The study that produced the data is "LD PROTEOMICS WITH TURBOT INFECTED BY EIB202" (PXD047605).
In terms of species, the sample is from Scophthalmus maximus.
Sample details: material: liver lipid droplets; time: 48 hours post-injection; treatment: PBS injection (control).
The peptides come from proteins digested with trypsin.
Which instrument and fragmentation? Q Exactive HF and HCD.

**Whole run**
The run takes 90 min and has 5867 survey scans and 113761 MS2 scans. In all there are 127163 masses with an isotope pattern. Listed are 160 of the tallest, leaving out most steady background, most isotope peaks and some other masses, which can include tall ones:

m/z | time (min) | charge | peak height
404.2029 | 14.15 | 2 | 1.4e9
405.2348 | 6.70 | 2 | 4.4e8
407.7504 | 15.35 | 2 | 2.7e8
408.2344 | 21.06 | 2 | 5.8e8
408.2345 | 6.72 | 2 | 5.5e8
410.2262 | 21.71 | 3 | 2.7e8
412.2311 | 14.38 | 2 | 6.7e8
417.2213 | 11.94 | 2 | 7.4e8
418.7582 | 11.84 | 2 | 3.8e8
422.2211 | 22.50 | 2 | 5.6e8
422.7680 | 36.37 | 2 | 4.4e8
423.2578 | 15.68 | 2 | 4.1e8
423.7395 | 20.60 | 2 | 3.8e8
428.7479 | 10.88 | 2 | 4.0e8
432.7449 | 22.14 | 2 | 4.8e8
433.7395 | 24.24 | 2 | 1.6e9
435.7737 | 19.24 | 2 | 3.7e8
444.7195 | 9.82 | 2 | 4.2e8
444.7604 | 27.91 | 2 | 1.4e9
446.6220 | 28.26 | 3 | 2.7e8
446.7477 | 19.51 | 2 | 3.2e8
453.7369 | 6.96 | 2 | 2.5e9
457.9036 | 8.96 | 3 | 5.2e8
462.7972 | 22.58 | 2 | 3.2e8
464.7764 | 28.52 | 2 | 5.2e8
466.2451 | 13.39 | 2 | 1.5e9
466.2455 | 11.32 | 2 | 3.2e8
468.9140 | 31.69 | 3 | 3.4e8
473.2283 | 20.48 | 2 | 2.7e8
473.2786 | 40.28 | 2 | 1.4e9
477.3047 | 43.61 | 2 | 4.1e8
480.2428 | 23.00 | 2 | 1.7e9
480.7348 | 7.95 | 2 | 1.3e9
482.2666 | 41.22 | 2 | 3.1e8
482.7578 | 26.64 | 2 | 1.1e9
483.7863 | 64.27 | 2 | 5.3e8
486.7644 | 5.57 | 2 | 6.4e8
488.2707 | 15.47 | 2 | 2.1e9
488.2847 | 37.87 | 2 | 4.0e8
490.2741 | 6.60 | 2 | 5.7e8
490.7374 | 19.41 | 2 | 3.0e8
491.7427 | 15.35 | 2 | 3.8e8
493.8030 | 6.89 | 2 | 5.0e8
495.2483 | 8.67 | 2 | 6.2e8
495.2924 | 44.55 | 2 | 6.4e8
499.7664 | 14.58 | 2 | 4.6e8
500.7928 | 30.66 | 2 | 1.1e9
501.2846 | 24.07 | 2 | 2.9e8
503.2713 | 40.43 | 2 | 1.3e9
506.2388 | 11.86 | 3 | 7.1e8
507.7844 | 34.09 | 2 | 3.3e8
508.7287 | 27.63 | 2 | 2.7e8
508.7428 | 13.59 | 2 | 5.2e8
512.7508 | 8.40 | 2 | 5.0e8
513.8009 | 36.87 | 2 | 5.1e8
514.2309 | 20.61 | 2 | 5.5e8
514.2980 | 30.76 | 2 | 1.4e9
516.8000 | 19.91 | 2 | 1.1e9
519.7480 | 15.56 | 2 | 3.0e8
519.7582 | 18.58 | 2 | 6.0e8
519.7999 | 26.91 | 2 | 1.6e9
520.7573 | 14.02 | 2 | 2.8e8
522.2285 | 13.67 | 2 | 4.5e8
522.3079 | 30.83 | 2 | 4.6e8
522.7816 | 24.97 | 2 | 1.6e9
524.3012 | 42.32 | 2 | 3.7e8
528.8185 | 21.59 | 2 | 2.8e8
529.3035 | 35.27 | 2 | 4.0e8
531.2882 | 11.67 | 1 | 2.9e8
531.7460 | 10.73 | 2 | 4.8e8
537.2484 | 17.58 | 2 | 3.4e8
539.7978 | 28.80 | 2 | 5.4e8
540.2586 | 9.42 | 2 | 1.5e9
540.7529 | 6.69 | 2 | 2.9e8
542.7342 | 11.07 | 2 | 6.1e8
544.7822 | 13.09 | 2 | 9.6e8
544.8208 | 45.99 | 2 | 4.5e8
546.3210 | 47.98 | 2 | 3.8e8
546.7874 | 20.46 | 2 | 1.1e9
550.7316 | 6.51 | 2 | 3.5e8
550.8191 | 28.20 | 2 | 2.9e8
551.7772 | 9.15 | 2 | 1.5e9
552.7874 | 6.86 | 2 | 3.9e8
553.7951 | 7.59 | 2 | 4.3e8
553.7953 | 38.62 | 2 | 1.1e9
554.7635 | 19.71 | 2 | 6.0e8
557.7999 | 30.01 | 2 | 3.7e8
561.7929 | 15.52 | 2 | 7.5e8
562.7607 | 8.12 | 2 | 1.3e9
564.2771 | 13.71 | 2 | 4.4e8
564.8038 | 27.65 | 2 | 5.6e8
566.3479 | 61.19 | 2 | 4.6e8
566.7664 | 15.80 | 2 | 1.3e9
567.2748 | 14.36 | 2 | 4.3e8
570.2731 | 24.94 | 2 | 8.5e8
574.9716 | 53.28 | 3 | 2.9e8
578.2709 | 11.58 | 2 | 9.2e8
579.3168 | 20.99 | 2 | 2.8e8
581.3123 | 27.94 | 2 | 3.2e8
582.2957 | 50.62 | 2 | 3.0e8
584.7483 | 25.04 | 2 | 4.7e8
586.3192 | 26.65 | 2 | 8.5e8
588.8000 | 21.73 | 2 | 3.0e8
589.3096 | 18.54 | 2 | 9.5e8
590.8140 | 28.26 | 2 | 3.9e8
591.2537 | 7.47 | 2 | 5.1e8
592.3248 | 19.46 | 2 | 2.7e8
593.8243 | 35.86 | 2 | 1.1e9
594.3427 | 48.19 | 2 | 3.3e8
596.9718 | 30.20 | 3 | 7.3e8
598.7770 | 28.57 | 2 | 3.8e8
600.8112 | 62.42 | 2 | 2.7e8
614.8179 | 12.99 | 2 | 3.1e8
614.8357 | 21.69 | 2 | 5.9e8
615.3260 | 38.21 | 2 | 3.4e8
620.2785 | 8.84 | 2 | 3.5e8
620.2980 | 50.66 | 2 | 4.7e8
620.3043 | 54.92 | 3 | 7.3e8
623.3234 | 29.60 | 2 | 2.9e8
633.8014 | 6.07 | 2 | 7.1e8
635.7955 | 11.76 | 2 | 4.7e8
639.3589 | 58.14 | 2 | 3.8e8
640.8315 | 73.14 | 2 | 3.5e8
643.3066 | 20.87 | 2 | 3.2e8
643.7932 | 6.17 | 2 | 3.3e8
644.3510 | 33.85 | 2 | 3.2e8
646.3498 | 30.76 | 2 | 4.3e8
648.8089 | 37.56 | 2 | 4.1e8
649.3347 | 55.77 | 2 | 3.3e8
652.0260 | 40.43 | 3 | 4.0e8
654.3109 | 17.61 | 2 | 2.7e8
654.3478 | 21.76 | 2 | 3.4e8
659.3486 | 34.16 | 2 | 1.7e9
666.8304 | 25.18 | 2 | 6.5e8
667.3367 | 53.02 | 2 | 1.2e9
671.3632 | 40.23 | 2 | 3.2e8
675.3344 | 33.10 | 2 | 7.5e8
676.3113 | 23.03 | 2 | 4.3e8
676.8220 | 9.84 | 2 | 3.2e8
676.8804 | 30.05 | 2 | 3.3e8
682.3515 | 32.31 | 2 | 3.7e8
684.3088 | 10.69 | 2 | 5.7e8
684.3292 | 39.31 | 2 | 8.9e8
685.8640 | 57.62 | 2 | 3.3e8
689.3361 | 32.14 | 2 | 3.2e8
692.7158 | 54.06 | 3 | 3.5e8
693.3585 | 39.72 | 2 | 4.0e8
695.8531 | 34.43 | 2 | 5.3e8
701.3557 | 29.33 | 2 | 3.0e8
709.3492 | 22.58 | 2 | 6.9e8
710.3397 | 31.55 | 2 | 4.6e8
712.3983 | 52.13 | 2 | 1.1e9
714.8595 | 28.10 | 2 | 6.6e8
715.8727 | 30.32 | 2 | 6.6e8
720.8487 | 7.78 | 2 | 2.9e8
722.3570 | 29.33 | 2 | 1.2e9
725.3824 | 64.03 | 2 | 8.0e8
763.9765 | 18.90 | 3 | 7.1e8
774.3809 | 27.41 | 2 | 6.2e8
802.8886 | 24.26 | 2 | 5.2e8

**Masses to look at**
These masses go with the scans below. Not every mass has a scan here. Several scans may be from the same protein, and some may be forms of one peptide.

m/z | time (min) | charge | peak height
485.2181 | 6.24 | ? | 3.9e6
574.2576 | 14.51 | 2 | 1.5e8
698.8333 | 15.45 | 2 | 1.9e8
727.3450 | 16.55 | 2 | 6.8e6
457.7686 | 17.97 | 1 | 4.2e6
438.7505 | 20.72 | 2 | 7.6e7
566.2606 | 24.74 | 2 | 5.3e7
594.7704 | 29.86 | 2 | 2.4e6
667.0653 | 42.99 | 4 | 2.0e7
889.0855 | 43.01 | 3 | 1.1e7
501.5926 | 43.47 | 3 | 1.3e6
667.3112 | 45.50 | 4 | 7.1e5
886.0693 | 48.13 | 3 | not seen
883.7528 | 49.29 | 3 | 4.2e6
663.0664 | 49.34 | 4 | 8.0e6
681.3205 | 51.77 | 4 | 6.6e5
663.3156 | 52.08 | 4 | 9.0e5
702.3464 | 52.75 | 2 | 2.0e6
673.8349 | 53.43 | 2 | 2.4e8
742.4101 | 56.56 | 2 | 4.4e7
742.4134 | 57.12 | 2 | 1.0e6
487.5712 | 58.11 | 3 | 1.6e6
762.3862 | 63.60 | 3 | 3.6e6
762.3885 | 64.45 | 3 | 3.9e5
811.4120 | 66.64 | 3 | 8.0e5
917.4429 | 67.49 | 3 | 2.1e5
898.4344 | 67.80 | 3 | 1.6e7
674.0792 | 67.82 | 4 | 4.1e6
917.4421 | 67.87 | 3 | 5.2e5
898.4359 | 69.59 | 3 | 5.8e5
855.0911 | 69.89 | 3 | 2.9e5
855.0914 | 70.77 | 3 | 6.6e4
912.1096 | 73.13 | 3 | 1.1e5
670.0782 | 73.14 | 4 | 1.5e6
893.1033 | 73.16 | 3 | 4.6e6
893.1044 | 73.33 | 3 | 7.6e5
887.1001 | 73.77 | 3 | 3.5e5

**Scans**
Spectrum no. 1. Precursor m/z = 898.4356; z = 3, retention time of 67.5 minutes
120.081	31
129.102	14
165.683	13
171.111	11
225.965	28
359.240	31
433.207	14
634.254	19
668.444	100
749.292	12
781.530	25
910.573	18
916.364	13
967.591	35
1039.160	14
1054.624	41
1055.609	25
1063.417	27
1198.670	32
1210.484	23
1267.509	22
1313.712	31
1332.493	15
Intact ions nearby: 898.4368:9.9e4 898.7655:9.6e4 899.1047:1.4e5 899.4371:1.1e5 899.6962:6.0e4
Best candidate: NM[+15.9949]FSHDVSEFGLDGSSGELPLVAIR
Match confidence: 0.90
Protein: Protein disulfide-isomerase (pdia3, A0A8D3C3A5)
What each peak is:
359.240,y3
668.444,y6
781.530,y7
910.573,y8
967.591,y9
1054.624,y10
1198.670,y12
1313.712,y13
1063.417,b9
1210.484,b10
1267.509,b11
634.254,b11++
916.364,b8-H2O
171.111,GL internal
433.207,FGLD internal
120.081,immonium F

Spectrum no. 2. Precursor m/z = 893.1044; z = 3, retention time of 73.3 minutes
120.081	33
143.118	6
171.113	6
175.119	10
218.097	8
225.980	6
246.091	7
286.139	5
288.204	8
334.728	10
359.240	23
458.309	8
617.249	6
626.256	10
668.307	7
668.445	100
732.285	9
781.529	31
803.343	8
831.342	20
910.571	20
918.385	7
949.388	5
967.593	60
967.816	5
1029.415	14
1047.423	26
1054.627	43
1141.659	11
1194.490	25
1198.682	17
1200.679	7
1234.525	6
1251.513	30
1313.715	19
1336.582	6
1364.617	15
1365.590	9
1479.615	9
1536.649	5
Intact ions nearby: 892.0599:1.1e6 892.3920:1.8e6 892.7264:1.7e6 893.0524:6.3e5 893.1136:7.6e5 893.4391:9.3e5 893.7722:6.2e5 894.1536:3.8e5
Against scan 1, the neutral mass is about 15.99 Da lighter. The peaks in common include scan 1's y3, y6, y7, y8, y9, y10, y12 and y13. Shifted by that mass, divided by the ion's charge: scan 1's b9 to 1047.423, b10 to 1194.490, b11 to 1251.513, b11++ to 626.256.
Best candidate: NMFSHDVSEFGLDGSSGELPLVAIR
Match confidence: 0.99
Protein: Protein disulfide-isomerase (pdia3, A0A8D3C3A5)
What each peak is:
175.119,y1
288.204,y2
359.240,y3
458.309,y4
668.445,y6
334.728,y6++
781.529,y7
910.571,y8
967.593,y9
1054.627,y10
1141.659,y11
1198.682,y12
1313.715,y13
246.091,b2
617.249,b5
732.285,b6
831.342,b7
918.385,b8
1047.423,b9
1194.490,b10
1251.513,b11
626.256,b11++
1479.615,b13
1536.649,b14
1029.415,b9-H2O
803.343,b15-H2O++
218.097,a2
143.118,GL-CO internal
171.113,GL internal
286.139,GLD internal
120.081,immonium F

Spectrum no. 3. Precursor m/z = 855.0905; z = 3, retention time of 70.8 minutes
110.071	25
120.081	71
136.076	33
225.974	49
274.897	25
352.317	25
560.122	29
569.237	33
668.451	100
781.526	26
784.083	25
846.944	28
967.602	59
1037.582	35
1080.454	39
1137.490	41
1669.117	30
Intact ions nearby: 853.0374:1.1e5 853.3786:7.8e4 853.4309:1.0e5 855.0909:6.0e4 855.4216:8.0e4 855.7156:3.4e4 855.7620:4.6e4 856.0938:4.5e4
Against scan 2, the neutral mass is about 114.04 Da lighter. The peaks in common include that scan's y6 and y9. Moved by the same mass, divided by the ion's charge: that scan's b10 to 1080.454 (b9 here), b11++ to 569.237 (b10++ here).
Best candidate: MFSHDVSEFGLDGSSGELPLVAIR
Match confidence: 0.60
Alternatives: something unlisted (confidence 0.40)
Protein: Protein disulfide-isomerase (pdia3, A0A8D3C3A5), if the peptide is right
What each peak is:
668.451,y6
967.602,y9
1080.454,b9
569.237,b10++
110.071,immonium H
120.081,immonium F

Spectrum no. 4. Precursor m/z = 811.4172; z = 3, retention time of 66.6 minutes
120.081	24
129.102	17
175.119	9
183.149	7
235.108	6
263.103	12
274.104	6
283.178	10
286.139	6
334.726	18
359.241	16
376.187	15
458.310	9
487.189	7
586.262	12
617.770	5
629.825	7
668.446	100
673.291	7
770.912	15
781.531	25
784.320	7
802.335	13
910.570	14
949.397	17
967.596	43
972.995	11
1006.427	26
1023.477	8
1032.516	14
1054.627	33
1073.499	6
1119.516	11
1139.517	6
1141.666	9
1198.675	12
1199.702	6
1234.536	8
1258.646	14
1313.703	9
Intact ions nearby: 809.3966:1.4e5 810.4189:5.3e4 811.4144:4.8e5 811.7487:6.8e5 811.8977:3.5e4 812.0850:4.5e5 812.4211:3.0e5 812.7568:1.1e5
Relative to scan 2, this peptide measures about 245.06 Da lighter. The peaks in common include that scan's y6++, y7, y8, y9, y10, y11, y12 and y13. Shifted by that mass: that scan's b13 to 1234.536 (b11 here).
Best candidate: FSHDVSEFGLDGSSGELPLVAIR
Match confidence: 0.90
Protein: Protein disulfide-isomerase (pdia3, A0A8D3C3A5)
What each peak is:
175.119,y1
359.241,y3
458.310,y4
668.446,y6
334.726,y6++
781.531,y7
910.570,y8
967.596,y9
1054.627,y10
1141.666,y11
1198.675,y12
1313.703,y13
235.108,b2
487.189,b4
586.262,b5
673.291,b6
802.335,b7
949.397,b8
1006.427,b9
1119.516,b10
1234.536,b11
617.770,b11++
784.320,b7-H2O
274.104,SGE internal
286.139,GLD internal
120.081,immonium F

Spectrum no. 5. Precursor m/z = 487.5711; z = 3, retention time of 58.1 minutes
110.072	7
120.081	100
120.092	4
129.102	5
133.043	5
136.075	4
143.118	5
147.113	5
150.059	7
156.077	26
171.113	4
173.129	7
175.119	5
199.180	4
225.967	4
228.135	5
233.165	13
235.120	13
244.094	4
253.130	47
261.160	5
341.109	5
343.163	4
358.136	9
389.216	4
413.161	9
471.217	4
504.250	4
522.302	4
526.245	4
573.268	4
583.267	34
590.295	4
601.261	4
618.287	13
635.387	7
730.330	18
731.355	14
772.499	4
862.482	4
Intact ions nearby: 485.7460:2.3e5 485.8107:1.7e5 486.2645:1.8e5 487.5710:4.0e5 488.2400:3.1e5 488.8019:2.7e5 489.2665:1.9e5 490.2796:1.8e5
Best candidate: FIQDNIFGIC[+57.0215]PH
Match confidence: 0.99
Protein: Protein disulfide-isomerase (pdia3, A0A8D3C3A5)
What each peak is:
156.077,y1
253.130,y2
413.161,y3
526.245,y4
583.267,y5
730.330,y6
261.160,b2
389.216,b3
504.250,b4
618.287,b5
235.120,y2-H2O
601.261,b5-NH3
233.165,a2
590.295,a5
143.118,GI-CO internal
171.113,GI internal
228.135,NI internal
244.094,QD internal
343.163,DNI internal
358.136,QDN internal
471.217,IQDN internal
110.072,immonium H
120.081,immonium F
133.043,immonium C(cam)

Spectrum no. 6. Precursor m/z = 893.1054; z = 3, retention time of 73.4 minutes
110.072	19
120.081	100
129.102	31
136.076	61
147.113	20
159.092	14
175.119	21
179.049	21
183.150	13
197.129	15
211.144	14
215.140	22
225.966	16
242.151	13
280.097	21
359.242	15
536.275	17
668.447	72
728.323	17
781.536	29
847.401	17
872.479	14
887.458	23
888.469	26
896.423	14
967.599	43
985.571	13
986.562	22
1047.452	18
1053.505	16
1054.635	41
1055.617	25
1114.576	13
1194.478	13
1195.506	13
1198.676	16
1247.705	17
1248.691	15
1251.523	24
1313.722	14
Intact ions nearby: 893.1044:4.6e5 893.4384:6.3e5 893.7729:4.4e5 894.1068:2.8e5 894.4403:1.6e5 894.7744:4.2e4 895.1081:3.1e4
The same precursor as scan 2 and at about the same time. Recurring here: scan 2's y1, y3, y6, y7, y9, y10, y12 and y13.
Best candidate: NMFSHDVSEFGLDGSSGELPLVAIR
Match confidence: 0.90
Protein: Protein disulfide-isomerase (pdia3, A0A8D3C3A5)
What each peak is:
175.119,y1
359.242,y3
668.447,y6
781.536,y7
967.599,y9
1054.635,y10
1198.676,y12
1313.722,y13
1194.478,b10
1251.523,b11
183.150,LP-CO internal
211.144,LP internal
110.072,immonium H
120.081,immonium F

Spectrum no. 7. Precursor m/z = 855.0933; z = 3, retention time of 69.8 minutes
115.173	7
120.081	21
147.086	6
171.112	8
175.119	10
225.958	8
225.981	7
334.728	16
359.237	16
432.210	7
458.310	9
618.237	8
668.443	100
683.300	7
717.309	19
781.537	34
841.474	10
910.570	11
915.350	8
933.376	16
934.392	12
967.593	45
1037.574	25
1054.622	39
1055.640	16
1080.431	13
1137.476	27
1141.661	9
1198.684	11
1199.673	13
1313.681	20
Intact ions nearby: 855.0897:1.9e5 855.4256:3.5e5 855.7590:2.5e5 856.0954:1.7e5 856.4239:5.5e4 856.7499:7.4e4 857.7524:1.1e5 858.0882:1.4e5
Relative to scan 2, this peptide measures about 114.03 Da lighter. The peaks in common include scan 2's y6, y6++, y7, y8, y9, y10, y11 and y12. Shifted by that mass: scan 2's b6 to 618.237 (b5 here), b7 to 717.309 (b6 here), b9 to 933.376 (b8 here), b11 to 1137.476 (b10 here).
Best candidate: MFSHDVSEFGLDGSSGELPLVAIR
Match confidence: 0.99
Protein: Protein disulfide-isomerase (pdia3, A0A8D3C3A5)
What each peak is:
175.119,y1
359.237,y3
458.310,y4
668.443,y6
334.728,y6++
781.537,y7
910.570,y8
967.593,y9
1054.622,y10
1141.661,y11
1198.684,y12
1313.681,y13
618.237,b5
717.309,b6
933.376,b8
1080.431,b9
1137.476,b10
683.300,b12++
915.350,b8-H2O
171.112,GL internal
120.081,immonium F

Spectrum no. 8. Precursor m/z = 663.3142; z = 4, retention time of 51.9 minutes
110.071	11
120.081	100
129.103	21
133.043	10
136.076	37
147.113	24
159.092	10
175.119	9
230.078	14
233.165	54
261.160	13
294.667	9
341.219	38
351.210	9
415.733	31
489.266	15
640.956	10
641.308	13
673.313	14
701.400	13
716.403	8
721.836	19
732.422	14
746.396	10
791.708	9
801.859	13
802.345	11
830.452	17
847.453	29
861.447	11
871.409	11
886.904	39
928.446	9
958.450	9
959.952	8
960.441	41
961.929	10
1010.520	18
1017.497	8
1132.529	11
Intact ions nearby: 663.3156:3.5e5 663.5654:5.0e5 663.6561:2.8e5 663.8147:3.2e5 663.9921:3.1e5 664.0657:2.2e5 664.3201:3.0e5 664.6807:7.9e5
Best candidate: FIQDNIFGIC[+57.0215]PHMTDDN[+0.9840]KDQLK
Match confidence: 0.80
Alternatives: FIQDNIFGIC[+57.0215]PHMTDDNKDQ[+0.9840]LK (confidence 0.05); something unlisted (confidence 0.15)
Too few site-determining ions to place the modification firmly.
Protein: Protein disulfide-isomerase (pdia3, A0A8D3C3A5)
What each peak is for the first candidate:
147.113,y1
746.396,y6
861.447,y7
673.313,y11++
801.859,y13++
886.904,y15++
960.441,y16++
261.160,b2
721.836,b12++
129.103,y1-H2O
958.450,y8-H2O
233.165,a2
230.078,DN internal
110.071,immonium H
120.081,immonium F
133.043,immonium C(cam)

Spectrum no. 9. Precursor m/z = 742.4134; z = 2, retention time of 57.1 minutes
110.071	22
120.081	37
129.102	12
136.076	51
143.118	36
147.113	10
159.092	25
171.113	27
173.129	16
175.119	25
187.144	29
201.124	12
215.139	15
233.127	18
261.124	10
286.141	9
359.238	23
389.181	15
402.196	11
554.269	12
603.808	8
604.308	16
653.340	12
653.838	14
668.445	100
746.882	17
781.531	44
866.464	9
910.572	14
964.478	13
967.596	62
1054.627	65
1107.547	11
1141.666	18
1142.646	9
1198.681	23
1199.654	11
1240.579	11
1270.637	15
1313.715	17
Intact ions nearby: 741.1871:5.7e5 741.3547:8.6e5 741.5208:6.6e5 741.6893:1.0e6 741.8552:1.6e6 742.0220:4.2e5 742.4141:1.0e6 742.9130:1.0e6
Relative to scan 4, this peptide measures about 948.42 Da lighter. Shared peaks include scan 4's y6, y7, y8, y9, y10, y11, y12 and y13.
Best candidate: GLDGSSGELPLVAIR
Match confidence: 0.99
Protein: Protein disulfide-isomerase (pdia3, A0A8D3C3A5)
What each peak is:
175.119,y1
359.238,y3
668.445,y6
781.531,y7
910.572,y8
967.596,y9
1054.627,y10
1141.666,y11
1198.681,y12
1313.715,y13
171.113,b2
286.141,b3
143.118,a2

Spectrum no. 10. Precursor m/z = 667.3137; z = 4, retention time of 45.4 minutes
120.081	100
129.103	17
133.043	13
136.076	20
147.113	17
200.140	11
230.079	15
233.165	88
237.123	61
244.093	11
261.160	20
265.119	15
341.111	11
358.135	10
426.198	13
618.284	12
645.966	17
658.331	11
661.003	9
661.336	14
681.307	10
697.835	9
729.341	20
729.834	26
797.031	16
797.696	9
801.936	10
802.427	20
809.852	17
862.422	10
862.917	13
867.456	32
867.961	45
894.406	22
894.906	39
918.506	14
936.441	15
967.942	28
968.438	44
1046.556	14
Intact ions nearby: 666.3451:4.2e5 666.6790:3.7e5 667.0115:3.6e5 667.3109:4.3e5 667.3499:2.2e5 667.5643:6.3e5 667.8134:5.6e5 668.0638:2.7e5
Best candidate: FIQDNIFGIC[+57.0215]PHM[+15.9949]TDDN[+0.9840]KDQLK
Match confidence: 0.70
Alternatives: FIQDNIFGIC[+57.0215]PHM[+15.9949]TDDNKDQ[+0.9840]LK (confidence 0.05); something unlisted (confidence 0.25)
Too few site-determining ions to place the modification firmly.
Protein: Protein disulfide-isomerase (pdia3, A0A8D3C3A5), if the peptide is right
What each peak is for the first candidate:
147.113,y1
681.307,y11++
729.834,y12++
809.852,y13++
894.906,y15++
968.438,y16++
645.966,y16+++
261.160,b2
618.284,b5
129.103,y1-H2O
697.835,y12-CH4SO++
936.441,y16-CH4SO++
894.406,b15-H2O++
233.165,a2
230.079,DN internal
244.093,QD internal
358.135,QDN internal
120.081,immonium F
133.043,immonium C(cam)

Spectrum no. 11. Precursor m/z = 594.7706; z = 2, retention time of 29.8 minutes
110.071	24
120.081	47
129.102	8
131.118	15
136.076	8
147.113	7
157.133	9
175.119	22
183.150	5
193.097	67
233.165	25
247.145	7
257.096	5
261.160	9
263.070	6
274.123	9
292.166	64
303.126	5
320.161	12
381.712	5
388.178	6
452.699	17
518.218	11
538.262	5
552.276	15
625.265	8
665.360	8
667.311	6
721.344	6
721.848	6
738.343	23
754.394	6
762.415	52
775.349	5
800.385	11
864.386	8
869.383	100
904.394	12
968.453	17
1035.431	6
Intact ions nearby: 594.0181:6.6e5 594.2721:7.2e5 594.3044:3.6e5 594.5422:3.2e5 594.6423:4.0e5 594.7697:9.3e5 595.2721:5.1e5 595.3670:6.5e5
Best candidate: [+57.0215]-YVMAEEFSR
Match confidence: 0.85
Alternatives: something unlisted (confidence 0.15)
Protein: Protein disulfide-isomerase (pdia3, A0A8D3C3A5)
What each peak is:
175.119,y1
538.262,y4
667.311,y5
738.343,y6
869.383,y7
968.453,y8
320.161,b2
193.097,a1
292.166,a2
120.081,immonium F
136.076,immonium Y

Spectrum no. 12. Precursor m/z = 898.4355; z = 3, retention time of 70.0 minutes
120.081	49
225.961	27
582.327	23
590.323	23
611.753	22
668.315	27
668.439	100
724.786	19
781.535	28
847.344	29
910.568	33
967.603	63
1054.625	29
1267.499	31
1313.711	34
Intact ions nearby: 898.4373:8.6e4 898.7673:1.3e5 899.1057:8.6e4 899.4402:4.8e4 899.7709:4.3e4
Same precursor as scan 1, but 2 min later. Recurring here: that scan's b11, y6, y7, y8, y9, y10 and y13.
Best candidate: NM[+15.9949]FSHDVSEFGLDGSSGELPLVAIR
Match confidence: 0.90
Protein: Protein disulfide-isomerase (pdia3, A0A8D3C3A5)
What each peak is:
668.439,y6
781.535,y7
910.568,y8
967.603,y9
1054.625,y10
1313.711,y13
847.344,b7
1267.499,b11
120.081,immonium F

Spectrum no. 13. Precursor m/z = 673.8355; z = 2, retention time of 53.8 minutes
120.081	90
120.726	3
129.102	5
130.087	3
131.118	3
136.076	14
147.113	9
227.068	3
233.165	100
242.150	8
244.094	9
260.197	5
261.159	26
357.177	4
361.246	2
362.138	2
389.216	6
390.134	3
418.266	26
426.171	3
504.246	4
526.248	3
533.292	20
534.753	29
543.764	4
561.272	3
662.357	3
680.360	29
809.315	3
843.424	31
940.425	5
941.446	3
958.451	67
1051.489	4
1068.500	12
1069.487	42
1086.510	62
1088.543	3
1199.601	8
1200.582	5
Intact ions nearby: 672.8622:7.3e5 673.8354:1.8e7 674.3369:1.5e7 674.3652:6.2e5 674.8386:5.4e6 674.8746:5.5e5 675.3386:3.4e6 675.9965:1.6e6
Best candidate: FLQDYFDGTLK
Match confidence: 0.99
Protein: Protein disulfide-isomerase (pdia3, A0A8D3C3A5)
What each peak is:
147.113,y1
260.197,y2
361.246,y3
418.266,y4
533.292,y5
680.360,y6
843.424,y7
958.451,y8
1086.510,y9
543.764,y9++
1199.601,y10
261.159,b2
389.216,b3
504.246,b4
129.102,y1-H2O
130.087,y1-NH3
662.357,y6-H2O
1068.500,y9-H2O
1069.487,y9-NH3
534.753,y9-H2O++
233.165,a2
242.150,LQ internal
244.094,QD internal
357.177,LQD internal
120.081,immonium F
136.076,immonium Y

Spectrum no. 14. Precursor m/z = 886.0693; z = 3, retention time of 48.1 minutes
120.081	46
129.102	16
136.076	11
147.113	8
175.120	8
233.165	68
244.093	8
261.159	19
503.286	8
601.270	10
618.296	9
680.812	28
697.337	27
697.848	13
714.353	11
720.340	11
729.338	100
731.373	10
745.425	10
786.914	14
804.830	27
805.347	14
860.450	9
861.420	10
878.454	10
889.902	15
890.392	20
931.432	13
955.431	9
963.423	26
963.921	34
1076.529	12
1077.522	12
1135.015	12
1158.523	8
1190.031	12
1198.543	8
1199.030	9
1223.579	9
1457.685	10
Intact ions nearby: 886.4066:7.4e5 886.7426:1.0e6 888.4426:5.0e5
Best candidate: FIQDNIFGIC[+47.9847]PHM[+15.9949]TDDNKDQLK
Match confidence: 0.90
Protein: Protein disulfide-isomerase (pdia3, A0A8D3C3A5)
What each peak is:
147.113,y1
503.286,y4
745.425,y6
860.450,y7
1076.529,y9
1223.579,y10
680.812,y11++
1457.685,y12
729.338,y12++
804.830,y13++
889.902,y15++
963.423,y16++
1198.543,y20++
261.159,b2
618.296,b5
731.373,b6
878.454,b7
1199.030,b20++
129.102,y1-H2O
720.340,y12-H2O++
931.432,y16-CH4SO++
1190.031,y20-NH3++
601.270,b5-NH3
714.353,b6-NH3
861.420,b7-NH3
890.392,b15-NH3++
233.165,a2
244.093,QD internal
120.081,immonium F
963.921,y16++ isotope

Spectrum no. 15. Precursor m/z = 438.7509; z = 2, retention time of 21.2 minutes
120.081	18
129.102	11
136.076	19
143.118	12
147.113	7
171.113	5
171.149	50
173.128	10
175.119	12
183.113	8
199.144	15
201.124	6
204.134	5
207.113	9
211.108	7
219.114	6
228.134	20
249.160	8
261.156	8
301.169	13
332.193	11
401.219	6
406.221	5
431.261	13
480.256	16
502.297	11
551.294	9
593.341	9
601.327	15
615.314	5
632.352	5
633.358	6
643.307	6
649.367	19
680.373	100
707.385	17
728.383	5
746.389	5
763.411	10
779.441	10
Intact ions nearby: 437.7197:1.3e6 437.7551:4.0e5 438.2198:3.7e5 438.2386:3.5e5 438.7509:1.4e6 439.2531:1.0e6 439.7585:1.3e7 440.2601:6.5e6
Best candidate: LNFAVANK
Match confidence: 0.99
Protein: Protein disulfide-isomerase (pdia3, A0A8D3C3A5)
What each peak is:
147.113,y1
261.156,y2
332.193,y3
431.261,y4
502.297,y5
649.367,y6
763.411,y7
228.134,b2
129.102,y1-H2O
746.389,y7-NH3
211.108,b2-NH3
120.081,immonium F

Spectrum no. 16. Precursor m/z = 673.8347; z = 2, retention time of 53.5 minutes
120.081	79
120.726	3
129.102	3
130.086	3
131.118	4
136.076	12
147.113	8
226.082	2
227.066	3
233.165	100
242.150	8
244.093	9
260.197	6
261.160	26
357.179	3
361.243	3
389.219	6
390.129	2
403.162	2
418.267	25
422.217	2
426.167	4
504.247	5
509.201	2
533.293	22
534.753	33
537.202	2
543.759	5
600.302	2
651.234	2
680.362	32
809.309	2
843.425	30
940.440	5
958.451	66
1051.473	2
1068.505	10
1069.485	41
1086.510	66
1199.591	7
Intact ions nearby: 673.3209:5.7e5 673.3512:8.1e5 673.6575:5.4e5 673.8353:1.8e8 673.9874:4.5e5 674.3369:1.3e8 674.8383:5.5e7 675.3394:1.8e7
Same precursor as scan 13 and at about the same time. Recurring here: scan 13's y4, y5, y6, y7, y8, y9, y9++ and y10.
Best candidate: FLQDYFDGTLK
Match confidence: 0.99
Protein: Protein disulfide-isomerase (pdia3, A0A8D3C3A5)
What each peak is:
147.113,y1
260.197,y2
361.243,y3
418.267,y4
533.293,y5
680.362,y6
843.425,y7
422.217,y7++
958.451,y8
1086.510,y9
543.759,y9++
1199.591,y10
600.302,y10++
261.160,b2
389.219,b3
504.247,b4
129.102,y1-H2O
130.086,y1-NH3
940.440,y8-H2O
1068.505,y9-H2O
1069.485,y9-NH3
534.753,y9-H2O++
233.165,a2
242.150,LQ internal
244.093,QD internal
357.179,LQD internal
426.167,DYF internal
120.081,immonium F
136.076,immonium Y

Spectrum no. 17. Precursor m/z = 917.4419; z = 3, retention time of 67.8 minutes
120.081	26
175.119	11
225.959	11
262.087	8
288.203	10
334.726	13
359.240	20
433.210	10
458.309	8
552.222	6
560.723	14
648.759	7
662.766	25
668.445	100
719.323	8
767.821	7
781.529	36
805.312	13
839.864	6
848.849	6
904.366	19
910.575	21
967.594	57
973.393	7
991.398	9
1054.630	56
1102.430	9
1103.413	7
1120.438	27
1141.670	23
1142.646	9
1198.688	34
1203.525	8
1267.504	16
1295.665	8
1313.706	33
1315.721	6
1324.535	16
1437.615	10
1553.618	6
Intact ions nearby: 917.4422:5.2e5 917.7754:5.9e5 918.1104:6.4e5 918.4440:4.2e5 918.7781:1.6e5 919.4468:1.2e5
Compared with scan 1, the neutral mass is about 57.02 Da heavier. Recurring here: scan 1's y3, y6, y7, y8, y9, y10, y12 and y13. Shifted by that mass, divided by the ion's charge: that scan's b9 to 1120.438, b10 to 1267.504, b11 to 1324.535, b11++ to 662.766.
Best candidate: NM[+15.9949]FSH[+57.0215]DVSEFGLDGSSGELPLVAIR
Match confidence: 0.60
Alternatives: NM[+15.9949]FSHD[+57.0215]VSEFGLDGSSGELPLVAIR (confidence 0.10); something unlisted (confidence 0.30)
Too few site-determining ions to place the modification firmly.
Protein: Protein disulfide-isomerase (pdia3, A0A8D3C3A5), if the peptide is right
What each peak is for the first candidate:
175.119,y1
288.203,y2
359.240,y3
458.309,y4
668.445,y6
334.726,y6++
781.529,y7
910.575,y8
967.594,y9
1054.630,y10
1141.670,y11
1198.688,y12
1313.706,y13
262.087,b2
904.366,b7
991.398,b8
1120.438,b9
560.723,b9++
1267.504,b10
1324.535,b11
662.766,b11++
1437.615,b12
848.849,b15++
973.393,b8-H2O
1102.430,b9-H2O
1103.413,b9-NH3
767.821,b13-H2O++
433.210,FGLD internal
120.081,immonium F

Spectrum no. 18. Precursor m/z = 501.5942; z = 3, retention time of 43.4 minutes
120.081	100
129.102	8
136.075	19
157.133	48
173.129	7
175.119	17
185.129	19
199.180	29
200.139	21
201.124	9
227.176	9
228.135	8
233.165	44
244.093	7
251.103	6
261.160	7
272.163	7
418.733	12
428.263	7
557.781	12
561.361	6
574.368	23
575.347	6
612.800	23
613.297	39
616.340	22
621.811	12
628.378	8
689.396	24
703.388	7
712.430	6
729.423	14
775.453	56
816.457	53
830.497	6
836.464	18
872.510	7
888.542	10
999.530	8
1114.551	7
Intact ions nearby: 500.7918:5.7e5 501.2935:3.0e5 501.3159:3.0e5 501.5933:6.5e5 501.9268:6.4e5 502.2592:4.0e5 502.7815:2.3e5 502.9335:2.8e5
Relative to scan 13, this peptide measures about 156.10 Da heavier. Shared peaks include scan 13's b2. Shifted by that mass: scan 13's y4 to 574.368 (y5 here), y5 to 689.396 (y6 here), y6 to 836.464 (y7 here), y7 to 999.530 (y8 here), y8 to 1114.551 (y9 here).
Best candidate: FLQDYFDGTLKR
Match confidence: 0.99
Protein: Protein disulfide-isomerase (pdia3, A0A8D3C3A5)
What each peak is:
175.119,y1
574.368,y5
689.396,y6
836.464,y7
418.733,y7++
999.530,y8
1114.551,y9
557.781,y9++
621.811,y10++
261.160,b2
200.139,y3-NH3++
612.800,y10-H2O++
613.297,y10-NH3++
233.165,a2
244.093,QD internal
272.163,GTL internal
120.081,immonium F
136.075,immonium Y

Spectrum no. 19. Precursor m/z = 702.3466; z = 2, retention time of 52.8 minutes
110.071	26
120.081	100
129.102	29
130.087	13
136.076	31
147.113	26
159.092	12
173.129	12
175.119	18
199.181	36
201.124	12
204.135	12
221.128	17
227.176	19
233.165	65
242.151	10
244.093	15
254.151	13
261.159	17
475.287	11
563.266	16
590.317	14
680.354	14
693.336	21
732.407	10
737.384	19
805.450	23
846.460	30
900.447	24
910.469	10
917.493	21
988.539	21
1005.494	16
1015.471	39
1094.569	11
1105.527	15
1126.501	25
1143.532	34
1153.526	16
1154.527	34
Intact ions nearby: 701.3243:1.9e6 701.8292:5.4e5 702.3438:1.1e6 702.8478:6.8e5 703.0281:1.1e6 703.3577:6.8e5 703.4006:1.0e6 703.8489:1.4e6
Best candidate: no reliable match

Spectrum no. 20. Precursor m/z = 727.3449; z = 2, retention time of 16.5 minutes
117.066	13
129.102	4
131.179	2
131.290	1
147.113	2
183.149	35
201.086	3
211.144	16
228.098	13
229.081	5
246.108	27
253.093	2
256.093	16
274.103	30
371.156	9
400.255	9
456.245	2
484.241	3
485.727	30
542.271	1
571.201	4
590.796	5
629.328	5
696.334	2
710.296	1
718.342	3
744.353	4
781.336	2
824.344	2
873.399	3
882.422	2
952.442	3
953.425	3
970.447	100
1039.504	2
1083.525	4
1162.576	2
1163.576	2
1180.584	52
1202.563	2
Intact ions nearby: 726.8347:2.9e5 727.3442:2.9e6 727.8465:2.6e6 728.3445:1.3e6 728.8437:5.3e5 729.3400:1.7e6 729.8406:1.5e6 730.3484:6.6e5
Best candidate: [+57.0215]-SEPIPEDNDGPVK
Match confidence: 0.65
Alternatives: SE[+57.0215]PIPEDNDGPVK (confidence 0.10); something unlisted (confidence 0.25)
Too few site-determining ions to place the modification firmly.
Protein: Protein disulfide-isomerase (pdia3, A0A8D3C3A5), if the peptide is right
What each peak is for the first candidate:
147.113,y1
400.255,y4
629.328,y6
744.353,y7
873.399,y8
970.447,y9
485.727,y9++
1083.525,y10
542.271,y10++
1180.584,y11
590.796,y11++
274.103,b2
371.156,b3
484.241,b4
129.102,y1-H2O
952.442,y9-H2O
953.425,y9-NH3
1162.576,y11-H2O
256.093,b2-H2O
117.066,a1
246.108,a2
456.245,a4
718.342,parent-H2O++
183.149,PI-CO internal
211.144,PI internal
571.201,PEDND internal
1163.576,y11-H2O isotope

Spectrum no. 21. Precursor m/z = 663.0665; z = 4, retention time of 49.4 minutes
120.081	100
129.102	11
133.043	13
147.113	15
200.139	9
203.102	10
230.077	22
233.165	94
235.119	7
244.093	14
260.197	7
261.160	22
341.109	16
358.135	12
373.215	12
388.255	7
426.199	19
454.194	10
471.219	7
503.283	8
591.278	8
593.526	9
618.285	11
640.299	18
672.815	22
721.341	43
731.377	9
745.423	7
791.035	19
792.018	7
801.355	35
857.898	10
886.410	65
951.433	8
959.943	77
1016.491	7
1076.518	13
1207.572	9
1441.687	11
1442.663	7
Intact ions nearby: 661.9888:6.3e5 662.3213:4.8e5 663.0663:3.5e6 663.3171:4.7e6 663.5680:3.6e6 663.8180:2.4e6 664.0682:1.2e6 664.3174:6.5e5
Against scan 5, this peptide measures about 1188.55 Da heavier. The peaks in common include that scan's b2 and b5. Moved by the same mass: that scan's y2 to 1441.687 (y12 here).
Best candidate: FIQDNIFGIC[+57.0215]PHMTDDNKDQLK
Match confidence: 0.99
Protein: Protein disulfide-isomerase (pdia3, A0A8D3C3A5)
What each peak is:
147.113,y1
260.197,y2
388.255,y3
503.283,y4
745.423,y6
373.215,y6++
1076.518,y9
1207.572,y10
672.815,y11++
1441.687,y12
721.341,y12++
801.355,y13++
857.898,y14++
886.410,y15++
591.278,y15+++
959.943,y16++
640.299,y16+++
1016.491,y17++
261.160,b2
618.285,b5
731.377,b6
129.102,y1-H2O
951.433,y16-NH3++
233.165,a2
230.077,DN internal
235.119,PH internal
244.093,QD internal
358.135,QDN internal
471.219,IQDN internal
120.081,immonium F
133.043,immonium C(cam)

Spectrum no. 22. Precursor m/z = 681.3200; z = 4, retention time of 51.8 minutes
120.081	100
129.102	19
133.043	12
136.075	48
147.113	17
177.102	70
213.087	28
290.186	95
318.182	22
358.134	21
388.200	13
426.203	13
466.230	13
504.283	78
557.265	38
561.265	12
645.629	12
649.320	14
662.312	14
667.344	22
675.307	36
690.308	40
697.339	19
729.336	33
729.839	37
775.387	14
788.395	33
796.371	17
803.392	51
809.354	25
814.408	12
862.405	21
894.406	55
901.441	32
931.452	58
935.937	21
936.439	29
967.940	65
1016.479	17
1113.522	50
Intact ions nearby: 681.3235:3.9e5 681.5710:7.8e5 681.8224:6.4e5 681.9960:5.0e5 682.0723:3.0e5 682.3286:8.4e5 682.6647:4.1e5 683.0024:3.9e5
Best candidate: [+57.0215]-FIQDNIFGIC[+57.0215]PHM[+15.9949]TDDNKDQLK
Match confidence: 0.35
Alternatives: something unlisted (confidence 0.65)
Protein: Protein disulfide-isomerase (pdia3, A0A8D3C3A5), if the peptide is right
What each peak is:
147.113,y1
729.336,y12++
809.354,y13++
894.406,y15++
967.940,y16++
645.629,y16+++
318.182,b2
561.265,b4
675.307,b5
788.395,b6
129.102,y1-H2O
697.339,y12-CH4SO++
862.405,y15-CH4SO++
935.937,y16-CH4SO++
177.102,a1
290.186,a2
358.134,QDN internal
120.081,immonium F
133.043,immonium C(cam)
729.839,y12++ isotope
936.439,y16-CH4SO++ isotope

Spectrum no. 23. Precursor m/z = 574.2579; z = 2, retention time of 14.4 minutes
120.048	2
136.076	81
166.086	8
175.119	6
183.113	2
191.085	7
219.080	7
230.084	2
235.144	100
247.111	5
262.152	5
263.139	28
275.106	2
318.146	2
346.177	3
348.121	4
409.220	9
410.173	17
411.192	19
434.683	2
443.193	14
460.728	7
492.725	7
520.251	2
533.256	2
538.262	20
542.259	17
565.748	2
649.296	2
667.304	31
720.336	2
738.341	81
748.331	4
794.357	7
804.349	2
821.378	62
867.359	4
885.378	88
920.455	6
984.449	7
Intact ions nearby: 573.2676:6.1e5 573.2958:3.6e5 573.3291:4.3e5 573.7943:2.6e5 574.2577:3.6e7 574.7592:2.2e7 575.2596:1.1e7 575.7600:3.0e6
Relative to scan 11, this peptide measures about 41.03 Da lighter. The peaks in common include scan 11's y1, y4, y5 and y6.
Best candidate: YVM[+15.9949]AEEFSR
Match confidence: 0.99
Protein: Protein disulfide-isomerase (pdia3, A0A8D3C3A5)
What each peak is:
175.119,y1
262.152,y2
409.220,y3
538.262,y4
667.304,y5
738.341,y6
885.378,y7
443.193,y7++
984.449,y8
492.725,y8++
263.139,b2
410.173,b3
520.251,y4-H2O
649.296,y5-H2O
720.336,y6-H2O
821.378,y7-CH4SO
867.359,y7-H2O
411.192,y7-CH4SO++
434.683,y7-NH3++
460.728,y8-CH4SO++
346.177,b3-CH4SO
235.144,a2
542.259,parent-CH4SO++
565.748,parent-NH3++
191.085,M[+15.9949]A-CO internal
219.080,M[+15.9949]A internal
247.111,VM[+15.9949] internal
318.146,VM[+15.9949]A internal
348.121,M[+15.9949]AE internal
136.076,immonium Y

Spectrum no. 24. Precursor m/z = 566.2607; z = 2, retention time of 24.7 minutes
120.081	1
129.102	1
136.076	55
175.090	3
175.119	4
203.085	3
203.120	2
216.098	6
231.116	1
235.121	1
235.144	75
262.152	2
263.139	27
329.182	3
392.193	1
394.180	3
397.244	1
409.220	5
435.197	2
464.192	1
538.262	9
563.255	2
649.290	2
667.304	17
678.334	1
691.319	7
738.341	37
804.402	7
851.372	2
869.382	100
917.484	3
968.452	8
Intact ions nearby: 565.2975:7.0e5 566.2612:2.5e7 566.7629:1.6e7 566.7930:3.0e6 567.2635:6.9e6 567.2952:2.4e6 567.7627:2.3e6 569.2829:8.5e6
Relative to scan 11, the neutral mass is about 57.02 Da lighter. The peaks in common include scan 11's y1, y4, y5, y6, y7 and y8. Shifted by that mass: that scan's b2 to 263.139.
Best candidate: YVMAEEFSR
Match confidence: 0.99
Protein: Protein disulfide-isomerase (pdia3, A0A8D3C3A5)
What each peak is:
175.119,y1
262.152,y2
409.220,y3
538.262,y4
667.304,y5
738.341,y6
869.382,y7
435.197,y7++
968.452,y8
263.139,b2
394.180,b3
392.193,y3-NH3
649.290,y5-H2O
851.372,y7-H2O
235.144,a2
175.090,MA-CO internal
203.085,MA internal
203.120,VM-CO internal
231.116,VM internal
120.081,immonium F
136.076,immonium Y
Further peaks fit a co-eluting peptide: TNLLQVC[+57.0215]ER [z=2] - b2 216.098, b3 329.182, y3 464.192, y5 691.319, y6 804.402, y7 917.484

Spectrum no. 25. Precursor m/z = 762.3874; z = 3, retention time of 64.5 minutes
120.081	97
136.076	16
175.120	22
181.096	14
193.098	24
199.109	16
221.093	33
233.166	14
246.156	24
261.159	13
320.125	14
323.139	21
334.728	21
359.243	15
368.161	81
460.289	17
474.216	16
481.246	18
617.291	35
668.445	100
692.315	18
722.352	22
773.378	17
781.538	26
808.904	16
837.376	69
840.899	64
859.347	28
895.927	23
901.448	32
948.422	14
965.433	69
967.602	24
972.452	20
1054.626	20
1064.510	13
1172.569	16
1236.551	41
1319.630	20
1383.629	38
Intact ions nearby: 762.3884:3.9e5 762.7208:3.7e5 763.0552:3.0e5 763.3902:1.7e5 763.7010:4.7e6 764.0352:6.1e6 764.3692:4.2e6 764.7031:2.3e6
Relative to scan 4, this peptide measures about 147.09 Da lighter. Recurring here: that scan's y1, y3, y6, y6++, y7, y9 and y10. Shifted by that mass: that scan's b9 to 859.347 (b8 here).
Best candidate: SHDVSEFGLDGSSGELPLVAIR
Match confidence: 0.90
Protein: Protein disulfide-isomerase (pdia3, A0A8D3C3A5)
What each peak is:
175.120,y1
359.243,y3
668.445,y6
334.728,y6++
781.538,y7
967.602,y9
1054.626,y10
859.347,b8
972.452,b9
120.081,immonium F

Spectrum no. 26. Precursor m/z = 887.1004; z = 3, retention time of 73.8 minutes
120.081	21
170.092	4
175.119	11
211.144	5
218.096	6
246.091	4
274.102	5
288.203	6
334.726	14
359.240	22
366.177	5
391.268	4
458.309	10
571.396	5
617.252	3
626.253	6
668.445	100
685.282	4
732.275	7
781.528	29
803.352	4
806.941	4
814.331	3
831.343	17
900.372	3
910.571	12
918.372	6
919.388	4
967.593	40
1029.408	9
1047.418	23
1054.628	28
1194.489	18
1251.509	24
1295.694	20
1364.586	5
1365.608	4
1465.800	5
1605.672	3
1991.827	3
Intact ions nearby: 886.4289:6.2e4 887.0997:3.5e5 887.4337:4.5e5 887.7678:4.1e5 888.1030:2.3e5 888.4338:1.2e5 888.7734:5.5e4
Best candidate: NMFSHDVSEFGLDGS[-18.0106]SGELPLVAIR
Match confidence: 0.45
Alternatives: NMFSHDVSEFGLD[-18.0106]GSSGELPLVAIR (confidence 0.40)
Too few site-determining ions to place the modification firmly.
Protein: Protein disulfide-isomerase (pdia3, A0A8D3C3A5)
What each peak is for the first candidate:
175.119,y1
288.203,y2
359.240,y3
458.309,y4
571.396,y5
668.445,y6
334.726,y6++
781.528,y7
391.268,y7++
910.571,y8
967.593,y9
1054.628,y10
1295.694,y13
1465.800,y15
806.941,y16++
246.091,b2
617.252,b5
732.275,b6
831.343,b7
918.372,b8
1047.418,b9
1194.489,b10
1251.509,b11
626.253,b11++
1364.586,b12
1605.672,b15
1991.827,b19
900.372,b8-H2O
1029.408,b9-H2O
218.096,a2
803.352,a7
211.144,LP internal
274.102,SGE internal
120.081,immonium F

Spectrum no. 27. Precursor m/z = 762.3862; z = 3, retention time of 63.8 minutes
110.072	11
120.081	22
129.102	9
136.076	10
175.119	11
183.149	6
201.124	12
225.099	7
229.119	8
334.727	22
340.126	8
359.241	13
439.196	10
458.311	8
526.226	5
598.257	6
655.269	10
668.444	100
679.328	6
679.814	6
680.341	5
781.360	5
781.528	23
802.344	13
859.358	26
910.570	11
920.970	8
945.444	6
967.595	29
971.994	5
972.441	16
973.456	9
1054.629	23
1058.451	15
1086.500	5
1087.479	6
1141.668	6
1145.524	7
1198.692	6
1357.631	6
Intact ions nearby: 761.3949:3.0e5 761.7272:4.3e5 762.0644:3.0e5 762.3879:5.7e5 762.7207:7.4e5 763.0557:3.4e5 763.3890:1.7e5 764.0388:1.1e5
Same precursor as scan 25. Recurring here: that scan's b9, y1, y3, y6, y6++, y7, y9 and y10.
Best candidate: SHDVSEFGLDGSSGELPLVAIR
Match confidence: 0.99
Protein: Protein disulfide-isomerase (pdia3, A0A8D3C3A5)
What each peak is:
175.119,y1
359.241,y3
458.311,y4
668.444,y6
334.727,y6++
781.528,y7
910.570,y8
967.595,y9
1054.629,y10
1141.668,y11
1198.692,y12
225.099,b2
340.126,b3
439.196,b4
526.226,b5
655.269,b6
802.344,b7
859.358,b8
972.441,b9
1087.479,b10
201.124,LD-CO internal
229.119,LD internal
110.072,immonium H
120.081,immonium F

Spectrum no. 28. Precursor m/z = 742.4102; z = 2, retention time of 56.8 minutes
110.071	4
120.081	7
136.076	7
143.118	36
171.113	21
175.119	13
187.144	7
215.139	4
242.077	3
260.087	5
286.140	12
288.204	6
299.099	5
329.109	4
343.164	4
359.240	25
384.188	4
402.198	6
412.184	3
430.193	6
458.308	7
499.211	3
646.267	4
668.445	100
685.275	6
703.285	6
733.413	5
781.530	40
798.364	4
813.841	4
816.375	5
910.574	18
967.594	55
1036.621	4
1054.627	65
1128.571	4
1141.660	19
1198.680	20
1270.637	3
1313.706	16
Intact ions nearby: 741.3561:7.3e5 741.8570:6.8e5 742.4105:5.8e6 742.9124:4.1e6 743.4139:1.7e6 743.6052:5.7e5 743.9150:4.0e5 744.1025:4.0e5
Same precursor as scan 9 and at about the same time. Shared peaks include that scan's y6, y7, y8, y9, y10, y11, y12 and y13.
Best candidate: GLDGSSGELPLVAIR
Match confidence: 0.99
Protein: Protein disulfide-isomerase (pdia3, A0A8D3C3A5)
What each peak is:
175.119,y1
288.204,y2
359.240,y3
458.308,y4
668.445,y6
781.530,y7
910.574,y8
967.594,y9
1054.627,y10
1141.660,y11
1198.680,y12
1313.706,y13
171.113,b2
286.140,b3
343.164,b4
430.193,b5
703.285,b8
816.375,b9
1036.621,y10-H2O
412.184,b5-H2O
499.211,b6-H2O
685.275,b8-H2O
798.364,b9-H2O
143.118,a2
402.198,a5
242.077,DGS-H2O internal
260.087,DGS internal

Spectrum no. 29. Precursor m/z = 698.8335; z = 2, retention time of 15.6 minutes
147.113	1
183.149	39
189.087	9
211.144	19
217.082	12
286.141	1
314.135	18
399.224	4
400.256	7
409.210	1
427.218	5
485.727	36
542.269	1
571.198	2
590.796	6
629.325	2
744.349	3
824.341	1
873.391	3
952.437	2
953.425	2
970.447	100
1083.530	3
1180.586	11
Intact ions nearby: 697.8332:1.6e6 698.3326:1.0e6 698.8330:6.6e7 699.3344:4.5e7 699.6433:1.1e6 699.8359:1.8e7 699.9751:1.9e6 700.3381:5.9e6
Best candidate: SEPIPEDNDGPVK
Match confidence: 0.99
Protein: Protein disulfide-isomerase (pdia3, A0A8D3C3A5)
What each peak is:
147.113,y1
400.256,y4
629.325,y6
744.349,y7
873.391,y8
970.447,y9
485.727,y9++
1083.530,y10
542.269,y10++
1180.586,y11
590.796,y11++
217.082,b2
314.135,b3
427.218,b4
952.437,y9-H2O
953.425,y9-NH3
409.210,b4-H2O
189.087,a2
286.141,a3
399.224,a4
183.149,PI-CO internal
211.144,PI internal
571.198,PEDND internal

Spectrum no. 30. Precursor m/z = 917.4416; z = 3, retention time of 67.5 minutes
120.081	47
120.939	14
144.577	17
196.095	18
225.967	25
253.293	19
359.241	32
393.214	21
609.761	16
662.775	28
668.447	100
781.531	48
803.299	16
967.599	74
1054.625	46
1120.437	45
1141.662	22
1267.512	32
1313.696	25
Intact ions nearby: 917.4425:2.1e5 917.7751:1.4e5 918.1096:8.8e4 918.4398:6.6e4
Best candidate: [+57.0215]-NM[+15.9949]FSHDVSEFGLDGSSGELPLVAIR
Match confidence: 0.15
Alternatives: NM[+15.9949]FSH[+57.0215]DVSEFGLDGSSGELPLVAIR (confidence 0.15); something unlisted (confidence 0.70)
Too few site-determining ions to place the modification firmly.
Protein: Protein disulfide-isomerase (pdia3, A0A8D3C3A5), if the peptide is right
What each peak is for the first candidate:
359.241,y3
668.447,y6
781.531,y7
967.599,y9
1054.625,y10
1141.662,y11
1313.696,y13
1120.437,b9
1267.512,b10
662.775,b11++
120.081,immonium F

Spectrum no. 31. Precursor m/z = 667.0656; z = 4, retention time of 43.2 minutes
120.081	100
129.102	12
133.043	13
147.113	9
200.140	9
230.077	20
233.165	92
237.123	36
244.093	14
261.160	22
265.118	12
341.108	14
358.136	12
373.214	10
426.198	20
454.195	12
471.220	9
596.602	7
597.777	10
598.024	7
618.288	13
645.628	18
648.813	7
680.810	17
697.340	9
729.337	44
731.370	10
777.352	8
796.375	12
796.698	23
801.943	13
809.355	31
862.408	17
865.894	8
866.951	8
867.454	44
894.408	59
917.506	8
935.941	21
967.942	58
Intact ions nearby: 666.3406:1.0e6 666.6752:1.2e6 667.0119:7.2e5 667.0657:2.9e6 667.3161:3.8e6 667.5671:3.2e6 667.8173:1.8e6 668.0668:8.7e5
Compared with scan 14, this peptide measures about 9.05 Da heavier. Shared peaks include scan 14's b2, b5, b6, y1, y11++ and y12++. Shifted by that mass, divided by the ion's charge: that scan's y13++ to 809.355, y15++ to 894.408, y16++ to 967.942.
Best candidate: FIQDNIFGIC[+57.0215]PHM[+15.9949]TDDNKDQLK
Match confidence: 0.90
Protein: Protein disulfide-isomerase (pdia3, A0A8D3C3A5)
What each peak is:
147.113,y1
373.214,y6++
680.810,y11++
729.337,y12++
809.355,y13++
865.894,y14++
894.408,y15++
596.602,y15+++
967.942,y16++
645.628,y16+++
261.160,b2
618.288,b5
731.370,b6
129.102,y1-H2O
648.813,y11-CH4SO++
697.340,y12-CH4SO++
777.352,y13-CH4SO++
862.408,y15-CH4SO++
935.941,y16-CH4SO++
233.165,a2
230.077,DN internal
244.093,QD internal
358.136,QDN internal
471.220,IQDN internal
120.081,immonium F
133.043,immonium C(cam)

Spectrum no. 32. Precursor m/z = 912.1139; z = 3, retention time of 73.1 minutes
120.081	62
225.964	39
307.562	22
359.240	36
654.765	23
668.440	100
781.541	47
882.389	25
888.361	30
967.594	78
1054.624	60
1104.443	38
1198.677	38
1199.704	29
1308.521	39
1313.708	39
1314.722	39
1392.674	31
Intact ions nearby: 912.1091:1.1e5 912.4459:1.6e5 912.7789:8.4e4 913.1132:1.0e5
Best candidate: NMFSH[+57.0215]DVSEFGLDGSSGELPLVAIR
Match confidence: 0.20
Alternatives: [+57.0215]-NMFSHDVSEFGLDGSSGELPLVAIR (confidence 0.05); something unlisted (confidence 0.75)
Too few site-determining ions to place the modification firmly.
Protein: Protein disulfide-isomerase (pdia3, A0A8D3C3A5), if the peptide is right
What each peak is for the first candidate:
359.240,y3
668.440,y6
781.541,y7
967.594,y9
1054.624,y10
1198.677,y12
1313.708,y13
888.361,b7
1104.443,b9
1308.521,b11
654.765,b11++
120.081,immonium F
1314.722,y13 isotope

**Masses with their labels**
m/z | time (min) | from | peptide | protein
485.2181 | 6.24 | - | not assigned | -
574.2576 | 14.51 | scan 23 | YVM[+15.9949]AEEFSR | pdia3
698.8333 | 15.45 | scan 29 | SEPIPEDNDGPVK | pdia3
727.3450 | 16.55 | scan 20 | [+57.0215]-SEPIPEDNDGPVK (uncertain) | pdia3, if the peptide is right
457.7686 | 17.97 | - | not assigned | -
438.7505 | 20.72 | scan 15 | LNFAVANK | pdia3
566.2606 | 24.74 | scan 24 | YVMAEEFSR | pdia3
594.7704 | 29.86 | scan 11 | [+57.0215]-YVMAEEFSR | pdia3
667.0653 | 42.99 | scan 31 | FIQDNIFGIC[+57.0215]PHM[+15.9949]TDDNKDQLK | pdia3
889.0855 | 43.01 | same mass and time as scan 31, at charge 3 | FIQDNIFGIC[+57.0215]PHM[+15.9949]TDDNKDQLK | pdia3
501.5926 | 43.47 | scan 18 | FLQDYFDGTLKR | pdia3
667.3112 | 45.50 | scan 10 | FIQDNIFGIC[+57.0215]PHM[+15.9949]TDDN[+0.9840]KDQLK (uncertain) | pdia3, if the peptide is right
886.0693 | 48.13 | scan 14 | FIQDNIFGIC[+47.9847]PHM[+15.9949]TDDNKDQLK | pdia3
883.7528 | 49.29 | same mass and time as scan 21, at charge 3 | FIQDNIFGIC[+57.0215]PHMTDDNKDQLK | pdia3
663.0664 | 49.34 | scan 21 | FIQDNIFGIC[+57.0215]PHMTDDNKDQLK | pdia3
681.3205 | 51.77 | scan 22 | [+57.0215]-FIQDNIFGIC[+57.0215]PHM[+15.9949]TDDNKDQLK (only a guess) | pdia3, if the peptide is right
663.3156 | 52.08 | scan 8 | FIQDNIFGIC[+57.0215]PHMTDDN[+0.9840]KDQLK (site uncertain) | pdia3
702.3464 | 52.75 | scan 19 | not assigned | -
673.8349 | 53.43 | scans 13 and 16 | FLQDYFDGTLK | pdia3
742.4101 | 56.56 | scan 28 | GLDGSSGELPLVAIR | pdia3
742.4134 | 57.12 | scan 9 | GLDGSSGELPLVAIR | pdia3
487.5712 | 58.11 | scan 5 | FIQDNIFGIC[+57.0215]PH | pdia3
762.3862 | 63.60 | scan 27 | SHDVSEFGLDGSSGELPLVAIR | pdia3
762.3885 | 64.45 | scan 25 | SHDVSEFGLDGSSGELPLVAIR | pdia3
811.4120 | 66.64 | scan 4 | FSHDVSEFGLDGSSGELPLVAIR | pdia3
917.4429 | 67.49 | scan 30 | [+57.0215]-NM[+15.9949]FSHDVSEFGLDGSSGELPLVAIR (only a guess) | pdia3, if the peptide is right
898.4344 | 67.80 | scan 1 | NM[+15.9949]FSHDVSEFGLDGSSGELPLVAIR | pdia3
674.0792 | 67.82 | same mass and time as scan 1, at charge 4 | NM[+15.9949]FSHDVSEFGLDGSSGELPLVAIR | pdia3
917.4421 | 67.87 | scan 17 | NM[+15.9949]FSH[+57.0215]DVSEFGLDGSSGELPLVAIR (uncertain) | pdia3, if the peptide is right
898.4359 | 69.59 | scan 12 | NM[+15.9949]FSHDVSEFGLDGSSGELPLVAIR | pdia3
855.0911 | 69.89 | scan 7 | MFSHDVSEFGLDGSSGELPLVAIR | pdia3
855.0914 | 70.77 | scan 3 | MFSHDVSEFGLDGSSGELPLVAIR (uncertain) | pdia3, if the peptide is right
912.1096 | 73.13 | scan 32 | NMFSH[+57.0215]DVSEFGLDGSSGELPLVAIR (only a guess) | pdia3, if the peptide is right
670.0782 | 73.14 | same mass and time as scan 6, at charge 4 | NMFSHDVSEFGLDGSSGELPLVAIR | pdia3
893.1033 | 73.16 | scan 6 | NMFSHDVSEFGLDGSSGELPLVAIR | pdia3
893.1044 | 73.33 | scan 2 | NMFSHDVSEFGLDGSSGELPLVAIR | pdia3
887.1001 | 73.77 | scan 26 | NMFSHDVSEFGLDGS[-18.0106]SGELPLVAIR (site uncertain) | pdia3

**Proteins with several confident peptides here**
- Scans 1, 2, 4, 5, 6, 7, 8, 9, 11, 12, 13, 14, 15, 16, 18, 21, 23, 24, 25, 26, 27, 28, 29 and 31: 12 peptides of Protein disulfide-isomerase (pdia3, A0A8D3C3A5). These scans cover residues 230-251, 289-321, 328-336, 344-355 and 359-371 of its 495 residues. Scans 3, 10, 17, 20, 22, 30 and 32 may belong here too.